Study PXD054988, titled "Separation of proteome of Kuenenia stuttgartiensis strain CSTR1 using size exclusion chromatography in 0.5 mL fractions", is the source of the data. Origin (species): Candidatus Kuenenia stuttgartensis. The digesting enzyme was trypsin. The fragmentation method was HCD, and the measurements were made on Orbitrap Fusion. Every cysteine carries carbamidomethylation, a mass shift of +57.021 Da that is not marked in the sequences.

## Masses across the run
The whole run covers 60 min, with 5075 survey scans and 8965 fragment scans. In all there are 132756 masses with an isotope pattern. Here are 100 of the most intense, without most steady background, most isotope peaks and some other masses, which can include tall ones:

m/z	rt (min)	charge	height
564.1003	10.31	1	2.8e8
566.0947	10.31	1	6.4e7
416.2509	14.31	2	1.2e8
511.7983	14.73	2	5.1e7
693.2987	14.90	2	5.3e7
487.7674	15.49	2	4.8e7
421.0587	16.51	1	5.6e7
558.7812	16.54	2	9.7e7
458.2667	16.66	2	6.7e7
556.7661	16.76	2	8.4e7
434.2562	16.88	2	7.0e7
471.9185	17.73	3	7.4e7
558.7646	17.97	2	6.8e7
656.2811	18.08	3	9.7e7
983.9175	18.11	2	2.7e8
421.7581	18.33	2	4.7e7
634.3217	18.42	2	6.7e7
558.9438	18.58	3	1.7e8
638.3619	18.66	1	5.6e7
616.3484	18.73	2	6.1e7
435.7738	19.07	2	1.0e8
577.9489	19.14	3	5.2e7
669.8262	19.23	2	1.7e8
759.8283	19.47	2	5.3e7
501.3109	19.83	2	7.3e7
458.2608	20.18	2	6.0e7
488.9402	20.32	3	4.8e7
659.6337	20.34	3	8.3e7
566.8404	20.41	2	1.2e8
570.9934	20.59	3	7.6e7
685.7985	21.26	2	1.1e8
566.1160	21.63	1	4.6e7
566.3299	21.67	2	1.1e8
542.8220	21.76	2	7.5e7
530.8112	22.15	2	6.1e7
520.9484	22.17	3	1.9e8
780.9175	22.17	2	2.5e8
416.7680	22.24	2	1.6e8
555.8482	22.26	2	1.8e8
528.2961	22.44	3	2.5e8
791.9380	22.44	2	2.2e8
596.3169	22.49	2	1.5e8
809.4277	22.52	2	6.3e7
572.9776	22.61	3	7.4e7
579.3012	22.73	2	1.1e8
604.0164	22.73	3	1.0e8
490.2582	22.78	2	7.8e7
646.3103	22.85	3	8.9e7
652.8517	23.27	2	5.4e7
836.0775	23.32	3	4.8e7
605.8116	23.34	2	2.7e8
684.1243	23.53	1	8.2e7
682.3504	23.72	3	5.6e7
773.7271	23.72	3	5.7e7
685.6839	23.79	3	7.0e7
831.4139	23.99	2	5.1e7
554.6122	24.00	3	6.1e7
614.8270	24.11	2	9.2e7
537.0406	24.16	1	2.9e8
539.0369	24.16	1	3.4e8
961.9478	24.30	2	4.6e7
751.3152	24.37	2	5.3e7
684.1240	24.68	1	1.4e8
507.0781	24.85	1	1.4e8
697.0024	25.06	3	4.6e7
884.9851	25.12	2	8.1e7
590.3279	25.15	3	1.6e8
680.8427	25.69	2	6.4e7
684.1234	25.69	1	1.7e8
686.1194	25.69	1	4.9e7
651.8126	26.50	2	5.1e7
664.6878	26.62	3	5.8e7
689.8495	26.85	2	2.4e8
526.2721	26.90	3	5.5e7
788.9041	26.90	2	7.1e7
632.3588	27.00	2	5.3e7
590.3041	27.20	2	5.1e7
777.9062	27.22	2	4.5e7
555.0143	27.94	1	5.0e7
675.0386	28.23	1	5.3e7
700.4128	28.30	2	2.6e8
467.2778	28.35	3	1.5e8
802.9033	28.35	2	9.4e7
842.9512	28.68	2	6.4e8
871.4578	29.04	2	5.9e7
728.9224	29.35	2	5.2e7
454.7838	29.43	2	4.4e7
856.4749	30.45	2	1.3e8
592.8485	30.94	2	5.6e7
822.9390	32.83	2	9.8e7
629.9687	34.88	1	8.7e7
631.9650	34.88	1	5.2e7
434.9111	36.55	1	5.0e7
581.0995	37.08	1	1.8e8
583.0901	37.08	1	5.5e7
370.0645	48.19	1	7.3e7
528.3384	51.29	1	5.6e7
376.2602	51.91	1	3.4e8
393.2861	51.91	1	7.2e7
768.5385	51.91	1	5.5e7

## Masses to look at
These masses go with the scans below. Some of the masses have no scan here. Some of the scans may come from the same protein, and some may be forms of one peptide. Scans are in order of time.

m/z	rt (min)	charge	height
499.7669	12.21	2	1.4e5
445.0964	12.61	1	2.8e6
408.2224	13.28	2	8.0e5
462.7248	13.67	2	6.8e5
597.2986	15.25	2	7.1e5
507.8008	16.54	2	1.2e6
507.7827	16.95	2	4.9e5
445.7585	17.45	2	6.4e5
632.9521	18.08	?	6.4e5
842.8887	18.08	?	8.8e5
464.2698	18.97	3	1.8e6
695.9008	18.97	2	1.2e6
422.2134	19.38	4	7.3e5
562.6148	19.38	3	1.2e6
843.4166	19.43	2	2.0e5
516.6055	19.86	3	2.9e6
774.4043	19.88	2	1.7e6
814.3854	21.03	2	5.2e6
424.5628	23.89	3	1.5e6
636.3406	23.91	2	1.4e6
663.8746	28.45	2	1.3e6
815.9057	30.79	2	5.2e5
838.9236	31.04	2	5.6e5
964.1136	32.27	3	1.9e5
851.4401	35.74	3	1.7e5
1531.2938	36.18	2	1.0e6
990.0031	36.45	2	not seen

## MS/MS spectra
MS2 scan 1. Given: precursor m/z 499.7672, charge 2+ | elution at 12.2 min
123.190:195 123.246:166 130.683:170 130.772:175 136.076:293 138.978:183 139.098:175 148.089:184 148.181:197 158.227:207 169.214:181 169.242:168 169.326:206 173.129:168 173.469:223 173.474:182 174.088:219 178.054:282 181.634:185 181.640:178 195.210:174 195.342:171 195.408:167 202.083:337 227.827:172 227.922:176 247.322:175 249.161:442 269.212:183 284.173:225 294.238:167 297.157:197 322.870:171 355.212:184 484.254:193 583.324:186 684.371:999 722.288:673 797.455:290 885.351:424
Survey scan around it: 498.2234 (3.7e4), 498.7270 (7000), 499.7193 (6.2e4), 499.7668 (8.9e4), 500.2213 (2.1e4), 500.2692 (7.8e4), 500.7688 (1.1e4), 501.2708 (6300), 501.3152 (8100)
Peak labels:
| m/z | ion |
|---|---|
| 174.088 | a2 |
| 202.083 | b2 |
| 284.173 | y2 |
| 297.157 | b3-H2O |
| 355.212 | y3 |
| 484.254 | y4 |
| 583.324 | y5 |
| 684.371 | y6 |
| 797.455 | y7 |
ID: NSITVEAHK (99%)
From: Large ribosomal subunit protein uL15 (rplO, Q1Q158, Kuenenia stuttgartiensis)

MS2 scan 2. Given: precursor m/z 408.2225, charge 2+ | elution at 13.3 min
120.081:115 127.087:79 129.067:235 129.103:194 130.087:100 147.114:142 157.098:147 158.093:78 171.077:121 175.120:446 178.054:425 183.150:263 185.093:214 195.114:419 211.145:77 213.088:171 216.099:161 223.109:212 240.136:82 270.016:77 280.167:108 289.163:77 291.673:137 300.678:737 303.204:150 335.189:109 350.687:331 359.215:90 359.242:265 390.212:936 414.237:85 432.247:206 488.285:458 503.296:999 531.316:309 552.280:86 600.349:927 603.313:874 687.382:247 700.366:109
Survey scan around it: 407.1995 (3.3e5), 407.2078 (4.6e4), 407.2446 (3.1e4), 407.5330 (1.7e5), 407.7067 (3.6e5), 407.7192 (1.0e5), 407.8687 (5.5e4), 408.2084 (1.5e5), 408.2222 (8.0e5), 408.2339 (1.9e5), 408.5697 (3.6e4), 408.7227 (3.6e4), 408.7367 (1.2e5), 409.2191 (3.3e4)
Peak labels:
| m/z | ion |
|---|---|
| 129.067 | b2 |
| 157.098 | int. SP-CO |
| 158.093 | y1-NH3 |
| 175.120 | y1 |
| 183.150 | int. PL-CO |
| 185.093 | int. SP |
| 211.145 | int. PL |
| 216.099 | b3 |
| 289.163 | y2 |
| 291.673 | y5-H2O^2 |
| 300.678 | y5^2 |
| 335.189 | y6-H2O^2 |
| 390.212 | y3 |
| 503.296 | y4 |
| 600.349 | y5 |
| 687.382 | y6 |
ID: GASPLTNR (99%)
From: TldE/PmbA protein, part of proposed TldE/TldD proteolytic complex (KsCSTR_33570, Q1Q4D3, Kuenenia stuttgartiensis)
Another precursor seems to contribute: GGPDEAIR, 2+, precursor 407.71. Ions: y3 359.242, y4 488.285, y5 603.313, y6 700.366

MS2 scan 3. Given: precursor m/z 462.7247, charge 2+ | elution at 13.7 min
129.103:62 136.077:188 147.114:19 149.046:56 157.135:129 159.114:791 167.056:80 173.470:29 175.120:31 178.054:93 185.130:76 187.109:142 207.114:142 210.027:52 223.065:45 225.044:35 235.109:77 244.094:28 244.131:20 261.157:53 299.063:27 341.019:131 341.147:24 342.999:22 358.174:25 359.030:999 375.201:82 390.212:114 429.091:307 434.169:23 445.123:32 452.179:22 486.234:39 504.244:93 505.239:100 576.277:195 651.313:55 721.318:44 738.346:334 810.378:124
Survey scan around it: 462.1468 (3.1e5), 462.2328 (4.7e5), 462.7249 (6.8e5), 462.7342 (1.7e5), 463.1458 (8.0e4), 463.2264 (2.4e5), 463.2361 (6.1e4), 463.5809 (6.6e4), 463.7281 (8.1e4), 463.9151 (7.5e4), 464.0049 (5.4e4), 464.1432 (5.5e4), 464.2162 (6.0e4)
Peak labels:
| m/z | ion |
|---|---|
| 129.103 | y1-H2O |
| 147.114 | y1 |
| 159.114 | a2 |
| 187.109 | b2 |
| 244.131 | y2-NH3 |
| 261.157 | y2 |
| 358.174 | y3-NH3 |
| 375.201 | y3 |
| 486.234 | y4-H2O |
| 504.244 | y4 |
| 651.313 | y5 |
| 721.318 | y6-NH3 |
| 738.346 | y6 |
ID: SVSFENNK (99%)
From: TldE/PmbA protein, part of proposed TldE/TldD proteolytic complex (KsCSTR_33570, Q1Q4D3, Kuenenia stuttgartiensis)
Another precursor seems to contribute: LAYADQSR, 2+, precursor 462.23. Ions: y1 175.120, b2 185.130, y3 390.212, y4 505.239, y5 576.277, y7 810.378

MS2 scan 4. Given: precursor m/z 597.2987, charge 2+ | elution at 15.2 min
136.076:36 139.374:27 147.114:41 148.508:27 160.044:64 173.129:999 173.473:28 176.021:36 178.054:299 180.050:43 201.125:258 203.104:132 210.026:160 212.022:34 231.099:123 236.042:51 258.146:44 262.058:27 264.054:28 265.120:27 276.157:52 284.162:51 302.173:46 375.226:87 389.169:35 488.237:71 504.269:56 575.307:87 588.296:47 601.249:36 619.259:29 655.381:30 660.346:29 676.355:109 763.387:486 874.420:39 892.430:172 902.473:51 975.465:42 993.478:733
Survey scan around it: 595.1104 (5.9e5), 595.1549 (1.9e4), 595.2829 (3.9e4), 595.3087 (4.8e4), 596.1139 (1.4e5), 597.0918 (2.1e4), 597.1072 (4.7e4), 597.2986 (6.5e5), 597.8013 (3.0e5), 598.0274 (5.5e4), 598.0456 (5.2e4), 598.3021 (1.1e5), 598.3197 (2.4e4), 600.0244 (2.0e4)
Peak labels:
| m/z | ion |
|---|---|
| 147.114 | y1 |
| 173.129 | a2 |
| 201.125 | b2 |
| 203.104 | int. TE-CO |
| 231.099 | int. TE |
| 258.146 | y2-H2O |
| 276.157 | y2 |
| 284.162 | b3-H2O |
| 302.173 | b3 |
| 375.226 | y3 |
| 389.169 | int. ESTA |
| 488.237 | y9-H2O^2 |
| 504.269 | y4 |
| 575.307 | y5 |
| 588.296 | prec-H2O^2 |
| 676.355 | y6 |
| 763.387 | y7 |
| 874.420 | y8-H2O |
| 892.430 | y8 |
| 975.465 | y9-H2O |
| 993.478 | y9 |
ID: SITESTAEVEK (99%)
From: Putative succinate-semialdehyde dehydrogenase [NADP(+)] (gabD, A0A6G7GTI6, Kuenenia stuttgartiensis)

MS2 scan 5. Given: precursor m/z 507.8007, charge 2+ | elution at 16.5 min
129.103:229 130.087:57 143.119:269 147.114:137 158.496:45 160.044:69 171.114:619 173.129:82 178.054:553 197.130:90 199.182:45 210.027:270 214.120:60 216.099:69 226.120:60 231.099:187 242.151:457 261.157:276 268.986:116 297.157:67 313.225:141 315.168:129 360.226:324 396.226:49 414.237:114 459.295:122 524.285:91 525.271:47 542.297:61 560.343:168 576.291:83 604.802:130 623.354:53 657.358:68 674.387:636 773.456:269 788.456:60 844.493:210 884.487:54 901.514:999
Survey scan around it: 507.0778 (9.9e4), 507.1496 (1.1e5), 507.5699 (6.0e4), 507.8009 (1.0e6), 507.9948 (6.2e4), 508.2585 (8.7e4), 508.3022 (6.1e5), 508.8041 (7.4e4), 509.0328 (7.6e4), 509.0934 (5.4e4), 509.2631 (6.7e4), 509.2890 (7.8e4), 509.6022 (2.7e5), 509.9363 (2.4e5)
Peak labels:
| m/z | ion |
|---|---|
| 129.103 | y1-H2O |
| 130.087 | y1-NH3 |
| 143.119 | a2 |
| 147.114 | y1 |
| 171.114 | b2 |
| 214.120 | int. VN |
| 216.099 | int. NT |
| 242.151 | b3 |
| 261.157 | y2 |
| 297.157 | int. VNT-H2O |
| 315.168 | int. VNT |
| 360.226 | y3 |
| 414.237 | y8-NH3^2 |
| 459.295 | y4 |
| 560.343 | y5 |
| 657.358 | y6-NH3 |
| 674.387 | y6 |
| 773.456 | y7 |
| 844.493 | y8 |
| 884.487 | y9-NH3 |
| 901.514 | y9 |
ID: IGAVNTVVNK (99%)
From: Multifunctional fusion protein (aroD, Q1Q0M3, Kuenenia stuttgartiensis)

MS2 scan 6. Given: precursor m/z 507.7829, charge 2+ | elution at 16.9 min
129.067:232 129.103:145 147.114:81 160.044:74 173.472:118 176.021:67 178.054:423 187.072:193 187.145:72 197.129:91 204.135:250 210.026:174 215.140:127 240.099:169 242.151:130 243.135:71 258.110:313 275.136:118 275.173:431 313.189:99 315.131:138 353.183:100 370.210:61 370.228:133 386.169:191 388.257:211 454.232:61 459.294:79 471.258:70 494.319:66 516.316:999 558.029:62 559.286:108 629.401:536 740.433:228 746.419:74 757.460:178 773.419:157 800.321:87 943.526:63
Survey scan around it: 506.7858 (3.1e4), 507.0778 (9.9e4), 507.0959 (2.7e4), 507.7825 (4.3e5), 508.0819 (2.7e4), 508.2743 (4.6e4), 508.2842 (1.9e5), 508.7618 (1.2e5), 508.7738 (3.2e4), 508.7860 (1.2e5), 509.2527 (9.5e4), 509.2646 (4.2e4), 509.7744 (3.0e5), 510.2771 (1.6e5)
Peak labels:
| m/z | ion |
|---|---|
| 129.067 | b2 |
| 129.103 | y1-H2O |
| 147.114 | y1 |
| 187.072 | int. GE |
| 204.135 | y2 |
| 240.099 | b3-H2O |
| 242.151 | int. QI |
| 258.110 | b3 |
| 275.173 | y3 |
| 313.189 | int. GAIA |
| 315.131 | int. GEQ |
| 370.210 | int. QIGA |
| 386.169 | b4 |
| 388.257 | y4 |
| 459.294 | y5 |
| 516.316 | y6 |
| 629.401 | y7 |
| 740.433 | y8-NH3 |
| 757.460 | y8 |
| 943.526 | y10 |
ID: AGEQIGAIAGK (99%)
From: Putative succinate-semialdehyde dehydrogenase [NADP(+)] (gabD, A0A6G7GTI6, Kuenenia stuttgartiensis)

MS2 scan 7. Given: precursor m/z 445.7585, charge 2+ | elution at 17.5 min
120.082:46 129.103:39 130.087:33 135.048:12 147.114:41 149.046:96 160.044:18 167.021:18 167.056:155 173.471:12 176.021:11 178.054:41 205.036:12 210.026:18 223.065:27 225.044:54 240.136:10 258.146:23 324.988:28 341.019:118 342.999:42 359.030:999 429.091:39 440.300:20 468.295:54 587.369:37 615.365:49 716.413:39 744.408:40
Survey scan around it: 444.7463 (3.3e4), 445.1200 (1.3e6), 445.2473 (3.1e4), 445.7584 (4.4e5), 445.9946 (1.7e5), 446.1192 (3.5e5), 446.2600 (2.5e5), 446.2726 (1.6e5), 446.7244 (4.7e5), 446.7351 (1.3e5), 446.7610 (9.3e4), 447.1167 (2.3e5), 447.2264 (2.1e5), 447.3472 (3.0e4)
Peak labels:
| m/z | ion |
|---|---|
| 120.082 | Imm-F |
| 129.103 | y1-H2O |
| 130.087 | y1-NH3 |
| 147.114 | y1 |
| 258.146 | y2-H2O |
| 440.300 | a4 |
| 468.295 | b4 |
| 587.369 | a5 |
| 615.365 | b5 |
| 716.413 | a6 |
| 744.408 | b6 |
ID: RTPLFEK (90%)
From: TldE/PmbA protein, part of proposed TldE/TldD proteolytic complex (KsCSTR_33570, Q1Q4D3, Kuenenia stuttgartiensis)

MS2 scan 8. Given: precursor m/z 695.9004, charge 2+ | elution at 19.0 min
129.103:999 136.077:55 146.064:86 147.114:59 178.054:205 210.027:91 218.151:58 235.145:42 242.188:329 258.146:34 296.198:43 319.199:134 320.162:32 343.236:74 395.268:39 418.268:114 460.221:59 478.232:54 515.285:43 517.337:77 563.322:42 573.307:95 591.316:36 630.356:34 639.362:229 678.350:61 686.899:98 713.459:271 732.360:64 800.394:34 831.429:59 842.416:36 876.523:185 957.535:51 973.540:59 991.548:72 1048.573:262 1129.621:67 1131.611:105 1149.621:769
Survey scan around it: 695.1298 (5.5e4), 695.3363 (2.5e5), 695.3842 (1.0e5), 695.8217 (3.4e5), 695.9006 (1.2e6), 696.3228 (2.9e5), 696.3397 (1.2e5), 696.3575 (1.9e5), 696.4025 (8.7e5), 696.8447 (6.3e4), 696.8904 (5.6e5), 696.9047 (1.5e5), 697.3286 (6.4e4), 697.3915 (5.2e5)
Peak labels:
| m/z | ion |
|---|---|
| 129.103 | y1-H2O |
| 136.077 | Imm-Y |
| 147.114 | y1 |
| 218.151 | y2 |
| 242.188 | b2 |
| 296.198 | int. PVV |
| 319.199 | y3 |
| 343.236 | b3 |
| 395.268 | int. PVVV |
| 418.268 | y4 |
| 515.285 | b5 |
| 517.337 | y5 |
| 630.356 | y12-H2O^2 |
| 639.362 | y12^2 |
| 678.350 | b6 |
| 686.899 | prec-H2O^2 |
| 713.459 | y7 |
| 876.523 | y8 |
| 973.540 | b9 |
| 991.548 | y9 |
| 1048.573 | y10 |
| 1131.611 | y11-H2O |
| 1149.621 | y11 |
ID: LKTGDYPVVVTAK (99%)
From: TldE/PmbA protein, part of proposed TldE/TldD proteolytic complex (KsCSTR_33570, Q1Q4D3, Kuenenia stuttgartiensis)

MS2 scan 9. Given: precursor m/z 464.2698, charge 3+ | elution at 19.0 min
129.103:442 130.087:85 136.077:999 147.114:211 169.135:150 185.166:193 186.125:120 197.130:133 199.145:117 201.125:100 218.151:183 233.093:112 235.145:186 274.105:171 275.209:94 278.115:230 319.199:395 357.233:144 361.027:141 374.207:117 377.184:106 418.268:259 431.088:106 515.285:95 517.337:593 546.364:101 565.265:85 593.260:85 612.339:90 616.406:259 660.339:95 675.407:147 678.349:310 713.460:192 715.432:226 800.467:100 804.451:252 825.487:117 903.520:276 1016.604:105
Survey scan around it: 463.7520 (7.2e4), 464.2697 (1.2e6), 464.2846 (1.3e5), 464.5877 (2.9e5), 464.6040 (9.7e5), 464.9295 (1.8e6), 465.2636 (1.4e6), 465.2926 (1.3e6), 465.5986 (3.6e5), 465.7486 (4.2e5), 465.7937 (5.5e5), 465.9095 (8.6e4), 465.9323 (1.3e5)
The same neutral mass as scan 8, in a different charge state and at about the same time. Recurring here: that scan's b5, b6, y1, y2, y3, y4, y5 and y7.
Peak labels:
| m/z | ion |
|---|---|
| 129.103 | y1-H2O |
| 130.087 | y1-NH3 |
| 136.077 | Imm-Y |
| 147.114 | y1 |
| 169.135 | int. PV-CO |
| 197.130 | int. PV |
| 199.145 | int. VV |
| 201.125 | y2-NH3 |
| 218.151 | y2 |
| 274.105 | int. TGD |
| 319.199 | y3 |
| 357.233 | y7^2 |
| 418.268 | y4 |
| 515.285 | b5 |
| 517.337 | y5 |
| 616.406 | y6 |
| 660.339 | b6-H2O |
| 678.349 | b6 |
| 713.460 | y7 |
ID: LKTGDYPVVVTAK (99%)
From: TldE/PmbA protein, part of proposed TldE/TldD proteolytic complex (KsCSTR_33570, Q1Q4D3, Kuenenia stuttgartiensis)
Another precursor seems to contribute: YNVIVEEATVKK, 3+, precursor 464.93. Ions: y2 275.209, b2 278.115, b3 377.184, y5 546.364, y6 675.407, y7 804.451, y8 903.520, y9 1016.604

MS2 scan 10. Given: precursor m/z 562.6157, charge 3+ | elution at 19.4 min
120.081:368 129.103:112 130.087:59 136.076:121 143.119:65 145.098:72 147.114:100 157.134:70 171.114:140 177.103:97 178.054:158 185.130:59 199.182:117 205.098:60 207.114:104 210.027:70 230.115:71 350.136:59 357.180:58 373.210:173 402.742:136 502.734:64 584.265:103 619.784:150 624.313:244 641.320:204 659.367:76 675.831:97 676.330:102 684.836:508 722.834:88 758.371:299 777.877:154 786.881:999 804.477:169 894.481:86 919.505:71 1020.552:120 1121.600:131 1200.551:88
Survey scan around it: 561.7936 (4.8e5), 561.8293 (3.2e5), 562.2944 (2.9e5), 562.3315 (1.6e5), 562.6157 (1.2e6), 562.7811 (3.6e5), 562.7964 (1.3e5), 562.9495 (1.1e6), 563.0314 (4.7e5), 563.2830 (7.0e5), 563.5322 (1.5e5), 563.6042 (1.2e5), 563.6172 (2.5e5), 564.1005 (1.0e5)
Peak labels:
| m/z | ion |
|---|---|
| 120.081 | Imm-F |
| 129.103 | y1-H2O |
| 130.087 | y1-NH3 |
| 143.119 | a2 |
| 147.114 | y1 |
| 171.114 | b2 |
| 177.103 | int. GF-CO |
| 205.098 | int. GF |
| 373.210 | y3 |
| 402.742 | y6^2 |
| 584.265 | b10-H2O^2 |
| 641.320 | y10^2 |
| 675.831 | y11-H2O^2 |
| 676.330 | y11-H2O^2 isotope |
| 684.836 | y11^2 |
| 758.371 | y12^2 |
| 777.877 | y13-H2O^2 |
| 786.881 | y13^2 |
| 804.477 | y6 |
| 919.505 | y7 |
| 1020.552 | y8 |
| 1121.600 | y9 |
ID: IGFSCTTDFRKPEK (99%)
From: TldE/PmbA protein, part of proposed TldE/TldD proteolytic complex (KsCSTR_33570, Q1Q4D3, Kuenenia stuttgartiensis)

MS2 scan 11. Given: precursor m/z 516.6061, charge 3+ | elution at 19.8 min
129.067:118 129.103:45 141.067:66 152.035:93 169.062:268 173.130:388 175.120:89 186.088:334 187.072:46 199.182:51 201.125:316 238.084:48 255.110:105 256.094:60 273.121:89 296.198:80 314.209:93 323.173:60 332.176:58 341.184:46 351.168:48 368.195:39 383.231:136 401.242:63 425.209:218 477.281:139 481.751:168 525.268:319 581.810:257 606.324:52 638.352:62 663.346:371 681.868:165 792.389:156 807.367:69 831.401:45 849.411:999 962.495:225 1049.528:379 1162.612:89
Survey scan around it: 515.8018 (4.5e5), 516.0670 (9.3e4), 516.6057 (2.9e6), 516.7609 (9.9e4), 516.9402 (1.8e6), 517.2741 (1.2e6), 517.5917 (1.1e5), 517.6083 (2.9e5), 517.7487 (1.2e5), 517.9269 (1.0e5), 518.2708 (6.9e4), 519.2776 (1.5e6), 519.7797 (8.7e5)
Peak labels:
| m/z | ion |
|---|---|
| 169.062 | b2-NH3 |
| 173.130 | int. SL-CO |
| 175.120 | y1 |
| 186.088 | b2 |
| 187.072 | int. GE |
| 201.125 | int. SL |
| 255.110 | b3-H2O |
| 256.094 | b3-NH3 |
| 273.121 | b3 |
| 296.198 | int. SLL-H2O |
| 314.209 | int. SLL |
| 323.173 | y6-H2O^2 |
| 332.176 | y6^2 |
| 368.195 | b4-H2O |
| 401.242 | int. SLLS |
| 425.209 | y8^2 |
| 477.281 | y4 |
| 481.751 | y9^2 |
| 525.268 | y10^2 |
| 581.810 | y11^2 |
| 606.324 | y5 |
| 638.352 | y12^2 |
| 663.346 | y6 |
| 681.868 | y13^2 |
| 792.389 | y7 |
| 831.401 | y8-H2O |
| 849.411 | y8 |
| 962.495 | y9 |
| 1049.528 | y10 |
| 1162.612 | y11 |
ID: GQSLLSIGEGESSKR (99%)
From: TldE/PmbA protein, part of proposed TldE/TldD proteolytic complex (KsCSTR_33570, Q1Q4D3, Kuenenia stuttgartiensis)

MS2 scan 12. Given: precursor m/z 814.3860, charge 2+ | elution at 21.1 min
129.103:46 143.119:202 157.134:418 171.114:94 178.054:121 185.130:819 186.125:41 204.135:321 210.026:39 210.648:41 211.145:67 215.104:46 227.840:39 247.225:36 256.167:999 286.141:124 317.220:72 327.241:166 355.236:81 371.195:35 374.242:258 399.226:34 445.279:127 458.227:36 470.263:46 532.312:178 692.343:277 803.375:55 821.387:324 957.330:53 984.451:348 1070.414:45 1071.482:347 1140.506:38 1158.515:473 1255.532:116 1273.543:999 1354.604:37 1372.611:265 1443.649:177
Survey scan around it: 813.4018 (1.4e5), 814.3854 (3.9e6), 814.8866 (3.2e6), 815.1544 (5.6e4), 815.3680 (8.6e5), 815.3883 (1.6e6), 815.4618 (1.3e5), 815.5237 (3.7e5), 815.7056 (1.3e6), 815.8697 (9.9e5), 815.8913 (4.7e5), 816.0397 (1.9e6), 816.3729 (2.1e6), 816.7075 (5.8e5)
Peak labels:
| m/z | ion |
|---|---|
| 129.103 | y1-H2O |
| 143.119 | int. AV-CO |
| 157.134 | a2 |
| 171.114 | int. AV |
| 185.130 | b2 |
| 186.125 | y2-H2O |
| 204.135 | y2 |
| 215.104 | int. VD |
| 256.167 | b3 |
| 286.141 | int. AVD |
| 317.220 | y3 |
| 327.241 | a4 |
| 355.236 | b4 |
| 374.242 | y4 |
| 399.226 | int. LAVD |
| 445.279 | y5 |
| 470.263 | b5 |
| 532.312 | y6 |
| 692.343 | y7 |
| 803.375 | y8-H2O |
| 821.387 | y8 |
| 984.451 | y9 |
| 1071.482 | y10 |
| 1140.506 | y11-H2O |
| 1158.515 | y11 |
| 1255.532 | y12-H2O |
| 1273.543 | y12 |
| 1354.604 | y13-H2O |
| 1372.611 | y13 |
| 1443.649 | y14 |
ID: ALAVDSSYECSAGIGK (99%)
From: TldE/PmbA protein, part of proposed TldE/TldD proteolytic complex (KsCSTR_33570, Q1Q4D3, Kuenenia stuttgartiensis)

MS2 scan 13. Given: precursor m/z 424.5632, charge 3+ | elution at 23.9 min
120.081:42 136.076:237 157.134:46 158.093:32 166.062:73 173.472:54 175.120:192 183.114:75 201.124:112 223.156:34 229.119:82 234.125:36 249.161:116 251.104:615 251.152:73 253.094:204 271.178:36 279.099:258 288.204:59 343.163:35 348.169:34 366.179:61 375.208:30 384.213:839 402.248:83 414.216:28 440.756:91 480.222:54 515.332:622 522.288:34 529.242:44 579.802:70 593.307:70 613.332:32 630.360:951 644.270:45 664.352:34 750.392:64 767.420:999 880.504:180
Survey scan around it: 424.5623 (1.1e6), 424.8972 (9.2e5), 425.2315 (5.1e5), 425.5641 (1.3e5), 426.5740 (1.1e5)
Peak labels:
| m/z | ion |
|---|---|
| 136.076 | Imm-Y |
| 158.093 | y1-NH3 |
| 175.120 | y1 |
| 201.124 | a2 |
| 223.156 | int. IH-CO |
| 229.119 | b2 |
| 251.104 | int. DY-CO |
| 251.152 | int. IH |
| 253.094 | int. HD |
| 271.178 | y2-NH3 |
| 279.099 | int. DY |
| 288.204 | y2 |
| 343.163 | int. DLN |
| 366.179 | int. IHD |
| 375.208 | y6-H2O^2 |
| 384.213 | y6^2 |
| 402.248 | y3 |
| 414.216 | int. YIH |
| 440.756 | y7^2 |
| 480.222 | int. HDLN |
| 515.332 | y4 |
| 522.288 | y8^2 |
| 529.242 | int. DYIH |
| 579.802 | y9^2 |
| 613.332 | y5-NH3 |
| 630.360 | y5 |
| 750.392 | y6-NH3 |
| 767.420 | y6 |
| 880.504 | y7 |
ID: IDYIHDLNLR (99%)
From: Multifunctional fusion protein (aroD, Q1Q0M3, Kuenenia stuttgartiensis)

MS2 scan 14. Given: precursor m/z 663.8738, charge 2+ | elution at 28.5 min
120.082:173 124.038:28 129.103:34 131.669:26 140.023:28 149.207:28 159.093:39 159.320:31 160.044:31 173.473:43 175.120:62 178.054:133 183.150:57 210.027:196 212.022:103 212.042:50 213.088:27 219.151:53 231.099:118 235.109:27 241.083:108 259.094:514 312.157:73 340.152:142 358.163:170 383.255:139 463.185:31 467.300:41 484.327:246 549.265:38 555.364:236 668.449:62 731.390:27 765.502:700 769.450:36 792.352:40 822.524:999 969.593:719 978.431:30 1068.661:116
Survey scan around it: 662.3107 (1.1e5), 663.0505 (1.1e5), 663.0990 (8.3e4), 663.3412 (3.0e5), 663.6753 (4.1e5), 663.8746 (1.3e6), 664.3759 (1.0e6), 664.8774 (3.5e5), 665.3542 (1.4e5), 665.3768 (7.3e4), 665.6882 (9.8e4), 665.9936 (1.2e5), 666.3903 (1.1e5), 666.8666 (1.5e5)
Peak labels:
| m/z | ion |
|---|---|
| 120.082 | Imm-F |
| 175.120 | y1 |
| 231.099 | a2 |
| 241.083 | b2-H2O |
| 259.094 | b2 |
| 340.152 | b3-H2O |
| 358.163 | b3 |
| 383.255 | y7^2 |
| 467.300 | y4-NH3 |
| 484.327 | y4 |
| 555.364 | y5 |
| 668.449 | y6 |
| 765.502 | y7 |
| 822.524 | y8 |
| 969.593 | y9 |
| 1068.661 | y10 |
ID: EEVFGPIAPVLR (99%)
From: Putative succinate-semialdehyde dehydrogenase [NADP(+)] (gabD, A0A6G7GTI6, Kuenenia stuttgartiensis)
Another precursor seems to contribute: AKDVLELLQWNEGNSSGK, 3+, precursor 663.34. Ions: y6 549.265, b7 769.450, y8 792.352, y9 978.431

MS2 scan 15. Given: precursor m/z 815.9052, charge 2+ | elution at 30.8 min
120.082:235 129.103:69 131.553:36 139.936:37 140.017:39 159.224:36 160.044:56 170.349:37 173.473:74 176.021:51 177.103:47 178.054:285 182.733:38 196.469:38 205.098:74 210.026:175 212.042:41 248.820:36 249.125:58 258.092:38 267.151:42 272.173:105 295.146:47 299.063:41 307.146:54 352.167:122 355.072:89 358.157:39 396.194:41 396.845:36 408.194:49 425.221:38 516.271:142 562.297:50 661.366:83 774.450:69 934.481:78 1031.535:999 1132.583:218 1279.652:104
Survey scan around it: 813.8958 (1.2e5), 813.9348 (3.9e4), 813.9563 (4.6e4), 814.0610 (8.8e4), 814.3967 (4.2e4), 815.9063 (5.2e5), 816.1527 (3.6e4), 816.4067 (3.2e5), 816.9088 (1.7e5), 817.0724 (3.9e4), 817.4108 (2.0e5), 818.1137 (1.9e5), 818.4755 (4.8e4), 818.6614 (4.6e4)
Peak labels:
| m/z | ion |
|---|---|
| 120.082 | Imm-F |
| 177.103 | a2 |
| 205.098 | b2 |
| 249.125 | int. FT |
| 258.092 | int. PC |
| 267.151 | int. FF-CO |
| 295.146 | int. FF |
| 352.167 | b3 |
| 396.194 | int. FFT |
| 516.271 | y9^2 |
| 562.297 | y5 |
| 661.366 | y6 |
| 774.450 | y7 |
| 934.481 | y8 |
| 1031.535 | y9 |
| 1132.583 | y10 |
| 1279.652 | y11 |
ID: GFFFTPCIVTNATR (99%)
From: Putative succinate-semialdehyde dehydrogenase [NADP(+)] (gabD, A0A6G7GTI6, Kuenenia stuttgartiensis)

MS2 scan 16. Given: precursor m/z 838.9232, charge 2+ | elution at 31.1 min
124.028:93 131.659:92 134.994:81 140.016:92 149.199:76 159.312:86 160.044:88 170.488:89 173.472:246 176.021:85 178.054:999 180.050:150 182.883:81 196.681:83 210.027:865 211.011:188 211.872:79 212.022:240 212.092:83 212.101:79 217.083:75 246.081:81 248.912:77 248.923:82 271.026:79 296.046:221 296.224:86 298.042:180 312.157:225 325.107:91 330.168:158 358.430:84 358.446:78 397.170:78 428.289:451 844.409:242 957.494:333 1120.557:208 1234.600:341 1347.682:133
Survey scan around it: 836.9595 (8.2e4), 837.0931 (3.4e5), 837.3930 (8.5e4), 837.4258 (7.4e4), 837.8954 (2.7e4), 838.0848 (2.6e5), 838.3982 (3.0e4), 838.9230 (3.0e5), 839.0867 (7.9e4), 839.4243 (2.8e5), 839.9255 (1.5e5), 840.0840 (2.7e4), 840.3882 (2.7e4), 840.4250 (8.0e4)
Peak labels:
| m/z | ion |
|---|---|
| 217.083 | b2 |
| 312.157 | b3-H2O |
| 330.168 | b3 |
| 428.289 | y4 |
| 844.409 | y8 |
| 957.494 | y9 |
| 1120.557 | y10 |
| 1234.600 | y11 |
| 1347.682 | y12 |
ID: ESIINYLDDADPIAK (99%)
From: Multifunctional fusion protein (aroD, Q1Q0M3, Kuenenia stuttgartiensis)

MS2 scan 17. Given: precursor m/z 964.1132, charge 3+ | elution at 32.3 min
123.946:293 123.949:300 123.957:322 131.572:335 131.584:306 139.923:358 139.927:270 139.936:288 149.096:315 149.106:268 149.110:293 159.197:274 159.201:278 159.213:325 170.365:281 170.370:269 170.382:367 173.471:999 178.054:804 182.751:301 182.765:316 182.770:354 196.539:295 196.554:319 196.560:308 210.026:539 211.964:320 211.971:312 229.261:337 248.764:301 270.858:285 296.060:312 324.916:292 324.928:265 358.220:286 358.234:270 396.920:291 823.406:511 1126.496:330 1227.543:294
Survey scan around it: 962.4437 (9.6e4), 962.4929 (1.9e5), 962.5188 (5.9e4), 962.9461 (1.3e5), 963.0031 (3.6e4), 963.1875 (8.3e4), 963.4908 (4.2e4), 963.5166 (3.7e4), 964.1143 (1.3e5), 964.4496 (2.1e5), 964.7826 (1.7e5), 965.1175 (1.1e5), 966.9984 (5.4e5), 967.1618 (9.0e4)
Peak labels:
| m/z | ion |
|---|---|
| 823.406 | y7 |
| 1126.496 | y10 |
| 1227.543 | y11 |
ID: GFSSQPSPGYSNIIVETGDMPFDSMVK (60%)
From: TldE/PmbA protein, part of proposed TldE/TldD proteolytic complex (KsCSTR_33570, Q1Q4D3, Kuenenia stuttgartiensis), if the peptide is right

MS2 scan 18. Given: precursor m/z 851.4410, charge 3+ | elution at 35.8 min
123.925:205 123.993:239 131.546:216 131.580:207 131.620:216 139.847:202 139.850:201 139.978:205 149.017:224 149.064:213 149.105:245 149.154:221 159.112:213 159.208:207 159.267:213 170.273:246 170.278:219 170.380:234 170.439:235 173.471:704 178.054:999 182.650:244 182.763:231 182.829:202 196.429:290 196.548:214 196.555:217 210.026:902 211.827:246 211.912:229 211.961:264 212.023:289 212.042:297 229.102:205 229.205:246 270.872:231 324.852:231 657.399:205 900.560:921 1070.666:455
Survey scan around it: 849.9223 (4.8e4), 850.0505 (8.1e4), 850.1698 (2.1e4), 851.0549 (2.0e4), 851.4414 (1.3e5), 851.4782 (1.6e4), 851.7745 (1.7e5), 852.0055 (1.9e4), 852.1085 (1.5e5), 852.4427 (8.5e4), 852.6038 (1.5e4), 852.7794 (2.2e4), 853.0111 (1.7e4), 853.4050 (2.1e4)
Peak labels: no assignments
ID: not identified

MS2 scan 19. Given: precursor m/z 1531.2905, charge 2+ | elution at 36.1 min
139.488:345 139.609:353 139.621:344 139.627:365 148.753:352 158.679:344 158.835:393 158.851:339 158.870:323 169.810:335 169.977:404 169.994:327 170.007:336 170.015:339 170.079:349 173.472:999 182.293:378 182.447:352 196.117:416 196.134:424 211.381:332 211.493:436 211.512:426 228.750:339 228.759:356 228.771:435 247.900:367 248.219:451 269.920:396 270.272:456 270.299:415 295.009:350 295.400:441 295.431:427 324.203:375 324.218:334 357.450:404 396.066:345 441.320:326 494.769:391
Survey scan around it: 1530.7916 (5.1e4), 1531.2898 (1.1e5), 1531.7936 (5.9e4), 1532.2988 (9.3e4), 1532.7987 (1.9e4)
Peak labels: no assignments
ID: no peptide assigned

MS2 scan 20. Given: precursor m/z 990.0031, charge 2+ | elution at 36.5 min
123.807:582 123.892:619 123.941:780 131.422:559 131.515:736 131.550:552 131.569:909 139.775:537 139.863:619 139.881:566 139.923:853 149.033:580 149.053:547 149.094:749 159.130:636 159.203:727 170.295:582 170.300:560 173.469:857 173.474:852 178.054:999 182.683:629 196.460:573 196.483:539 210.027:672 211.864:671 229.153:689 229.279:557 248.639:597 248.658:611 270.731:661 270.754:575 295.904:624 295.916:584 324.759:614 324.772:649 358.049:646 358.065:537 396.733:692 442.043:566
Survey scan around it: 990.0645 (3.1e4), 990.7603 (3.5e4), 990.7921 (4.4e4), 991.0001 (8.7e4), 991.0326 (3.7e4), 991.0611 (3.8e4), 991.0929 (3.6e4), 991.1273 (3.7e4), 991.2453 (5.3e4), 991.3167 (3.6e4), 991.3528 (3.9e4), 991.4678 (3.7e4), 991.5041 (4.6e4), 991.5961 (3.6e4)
Peak labels: no assignments
ID: no confident match

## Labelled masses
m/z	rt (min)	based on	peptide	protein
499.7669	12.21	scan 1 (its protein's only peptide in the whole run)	NSITVEAHK	rplO (rests on one peptide)
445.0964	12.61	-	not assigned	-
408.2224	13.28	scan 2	GASPLTNR	TldE/PmbA protein, part of proposed TldE/TldD proteolytic complex (Q1Q4D3)
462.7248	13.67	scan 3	SVSFENNK	TldE/PmbA protein, part of proposed TldE/TldD proteolytic complex (Q1Q4D3)
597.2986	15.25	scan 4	SITESTAEVEK	gabD
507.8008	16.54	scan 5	IGAVNTVVNK	aroD
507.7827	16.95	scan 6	AGEQIGAIAGK	gabD
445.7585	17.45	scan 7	RTPLFEK	TldE/PmbA protein, part of proposed TldE/TldD proteolytic complex (Q1Q4D3)
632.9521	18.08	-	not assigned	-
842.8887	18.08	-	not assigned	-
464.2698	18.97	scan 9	LKTGDYPVVVTAK	TldE/PmbA protein, part of proposed TldE/TldD proteolytic complex (Q1Q4D3)
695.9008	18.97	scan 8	LKTGDYPVVVTAK	TldE/PmbA protein, part of proposed TldE/TldD proteolytic complex (Q1Q4D3)
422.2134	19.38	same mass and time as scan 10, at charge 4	IGFSCTTDFRKPEK	TldE/PmbA protein, part of proposed TldE/TldD proteolytic complex (Q1Q4D3)
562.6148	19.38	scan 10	IGFSCTTDFRKPEK	TldE/PmbA protein, part of proposed TldE/TldD proteolytic complex (Q1Q4D3)
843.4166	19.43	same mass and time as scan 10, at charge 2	IGFSCTTDFRKPEK	TldE/PmbA protein, part of proposed TldE/TldD proteolytic complex (Q1Q4D3)
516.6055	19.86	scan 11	GQSLLSIGEGESSKR	TldE/PmbA protein, part of proposed TldE/TldD proteolytic complex (Q1Q4D3)
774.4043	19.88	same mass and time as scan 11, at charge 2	GQSLLSIGEGESSKR	TldE/PmbA protein, part of proposed TldE/TldD proteolytic complex (Q1Q4D3)
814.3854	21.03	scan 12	ALAVDSSYECSAGIGK	TldE/PmbA protein, part of proposed TldE/TldD proteolytic complex (Q1Q4D3)
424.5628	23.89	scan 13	IDYIHDLNLR	aroD
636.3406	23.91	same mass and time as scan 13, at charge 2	IDYIHDLNLR	aroD
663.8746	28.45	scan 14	EEVFGPIAPVLR	gabD
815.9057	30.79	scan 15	GFFFTPCIVTNATR	gabD
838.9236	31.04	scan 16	ESIINYLDDADPIAK	aroD
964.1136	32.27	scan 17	GFSSQPSPGYSNIIVETGDMPFDSMVK (uncertain)	TldE/PmbA protein, part of proposed TldE/TldD proteolytic complex (Q1Q4D3), if the peptide is right
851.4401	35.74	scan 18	not assigned	-
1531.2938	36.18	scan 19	not assigned	-
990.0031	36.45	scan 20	not assigned	-

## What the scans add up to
- Scans 2, 3, 7, 8, 9, 10, 11 and 12: 7 peptides of TldE/PmbA protein, part of proposed TldE/TldD proteolytic complex (KsCSTR_33570, Q1Q4D3, Kuenenia stuttgartiensis). These scans cover residues 30-37, 59-72, 126-141, 174-188, 213-225, 246-253 and 289-295 of its 437 residues. Scan 17 may belong here too.
- Scans 4, 6, 14 and 15: 4 peptides of Putative succinate-semialdehyde dehydrogenase [NADP(+)] (gabD, A0A6G7GTI6, Kuenenia stuttgartiensis). These scans cover residues 76-86, 210-220, 338-351 and 358-369 of its 455 residues.
- Scans 5, 13 and 16: 3 peptides of Multifunctional fusion protein (aroD, Q1Q0M3, Kuenenia stuttgartiensis). These scans cover residues 37-46, 291-305 and 307-316 of its 499 residues.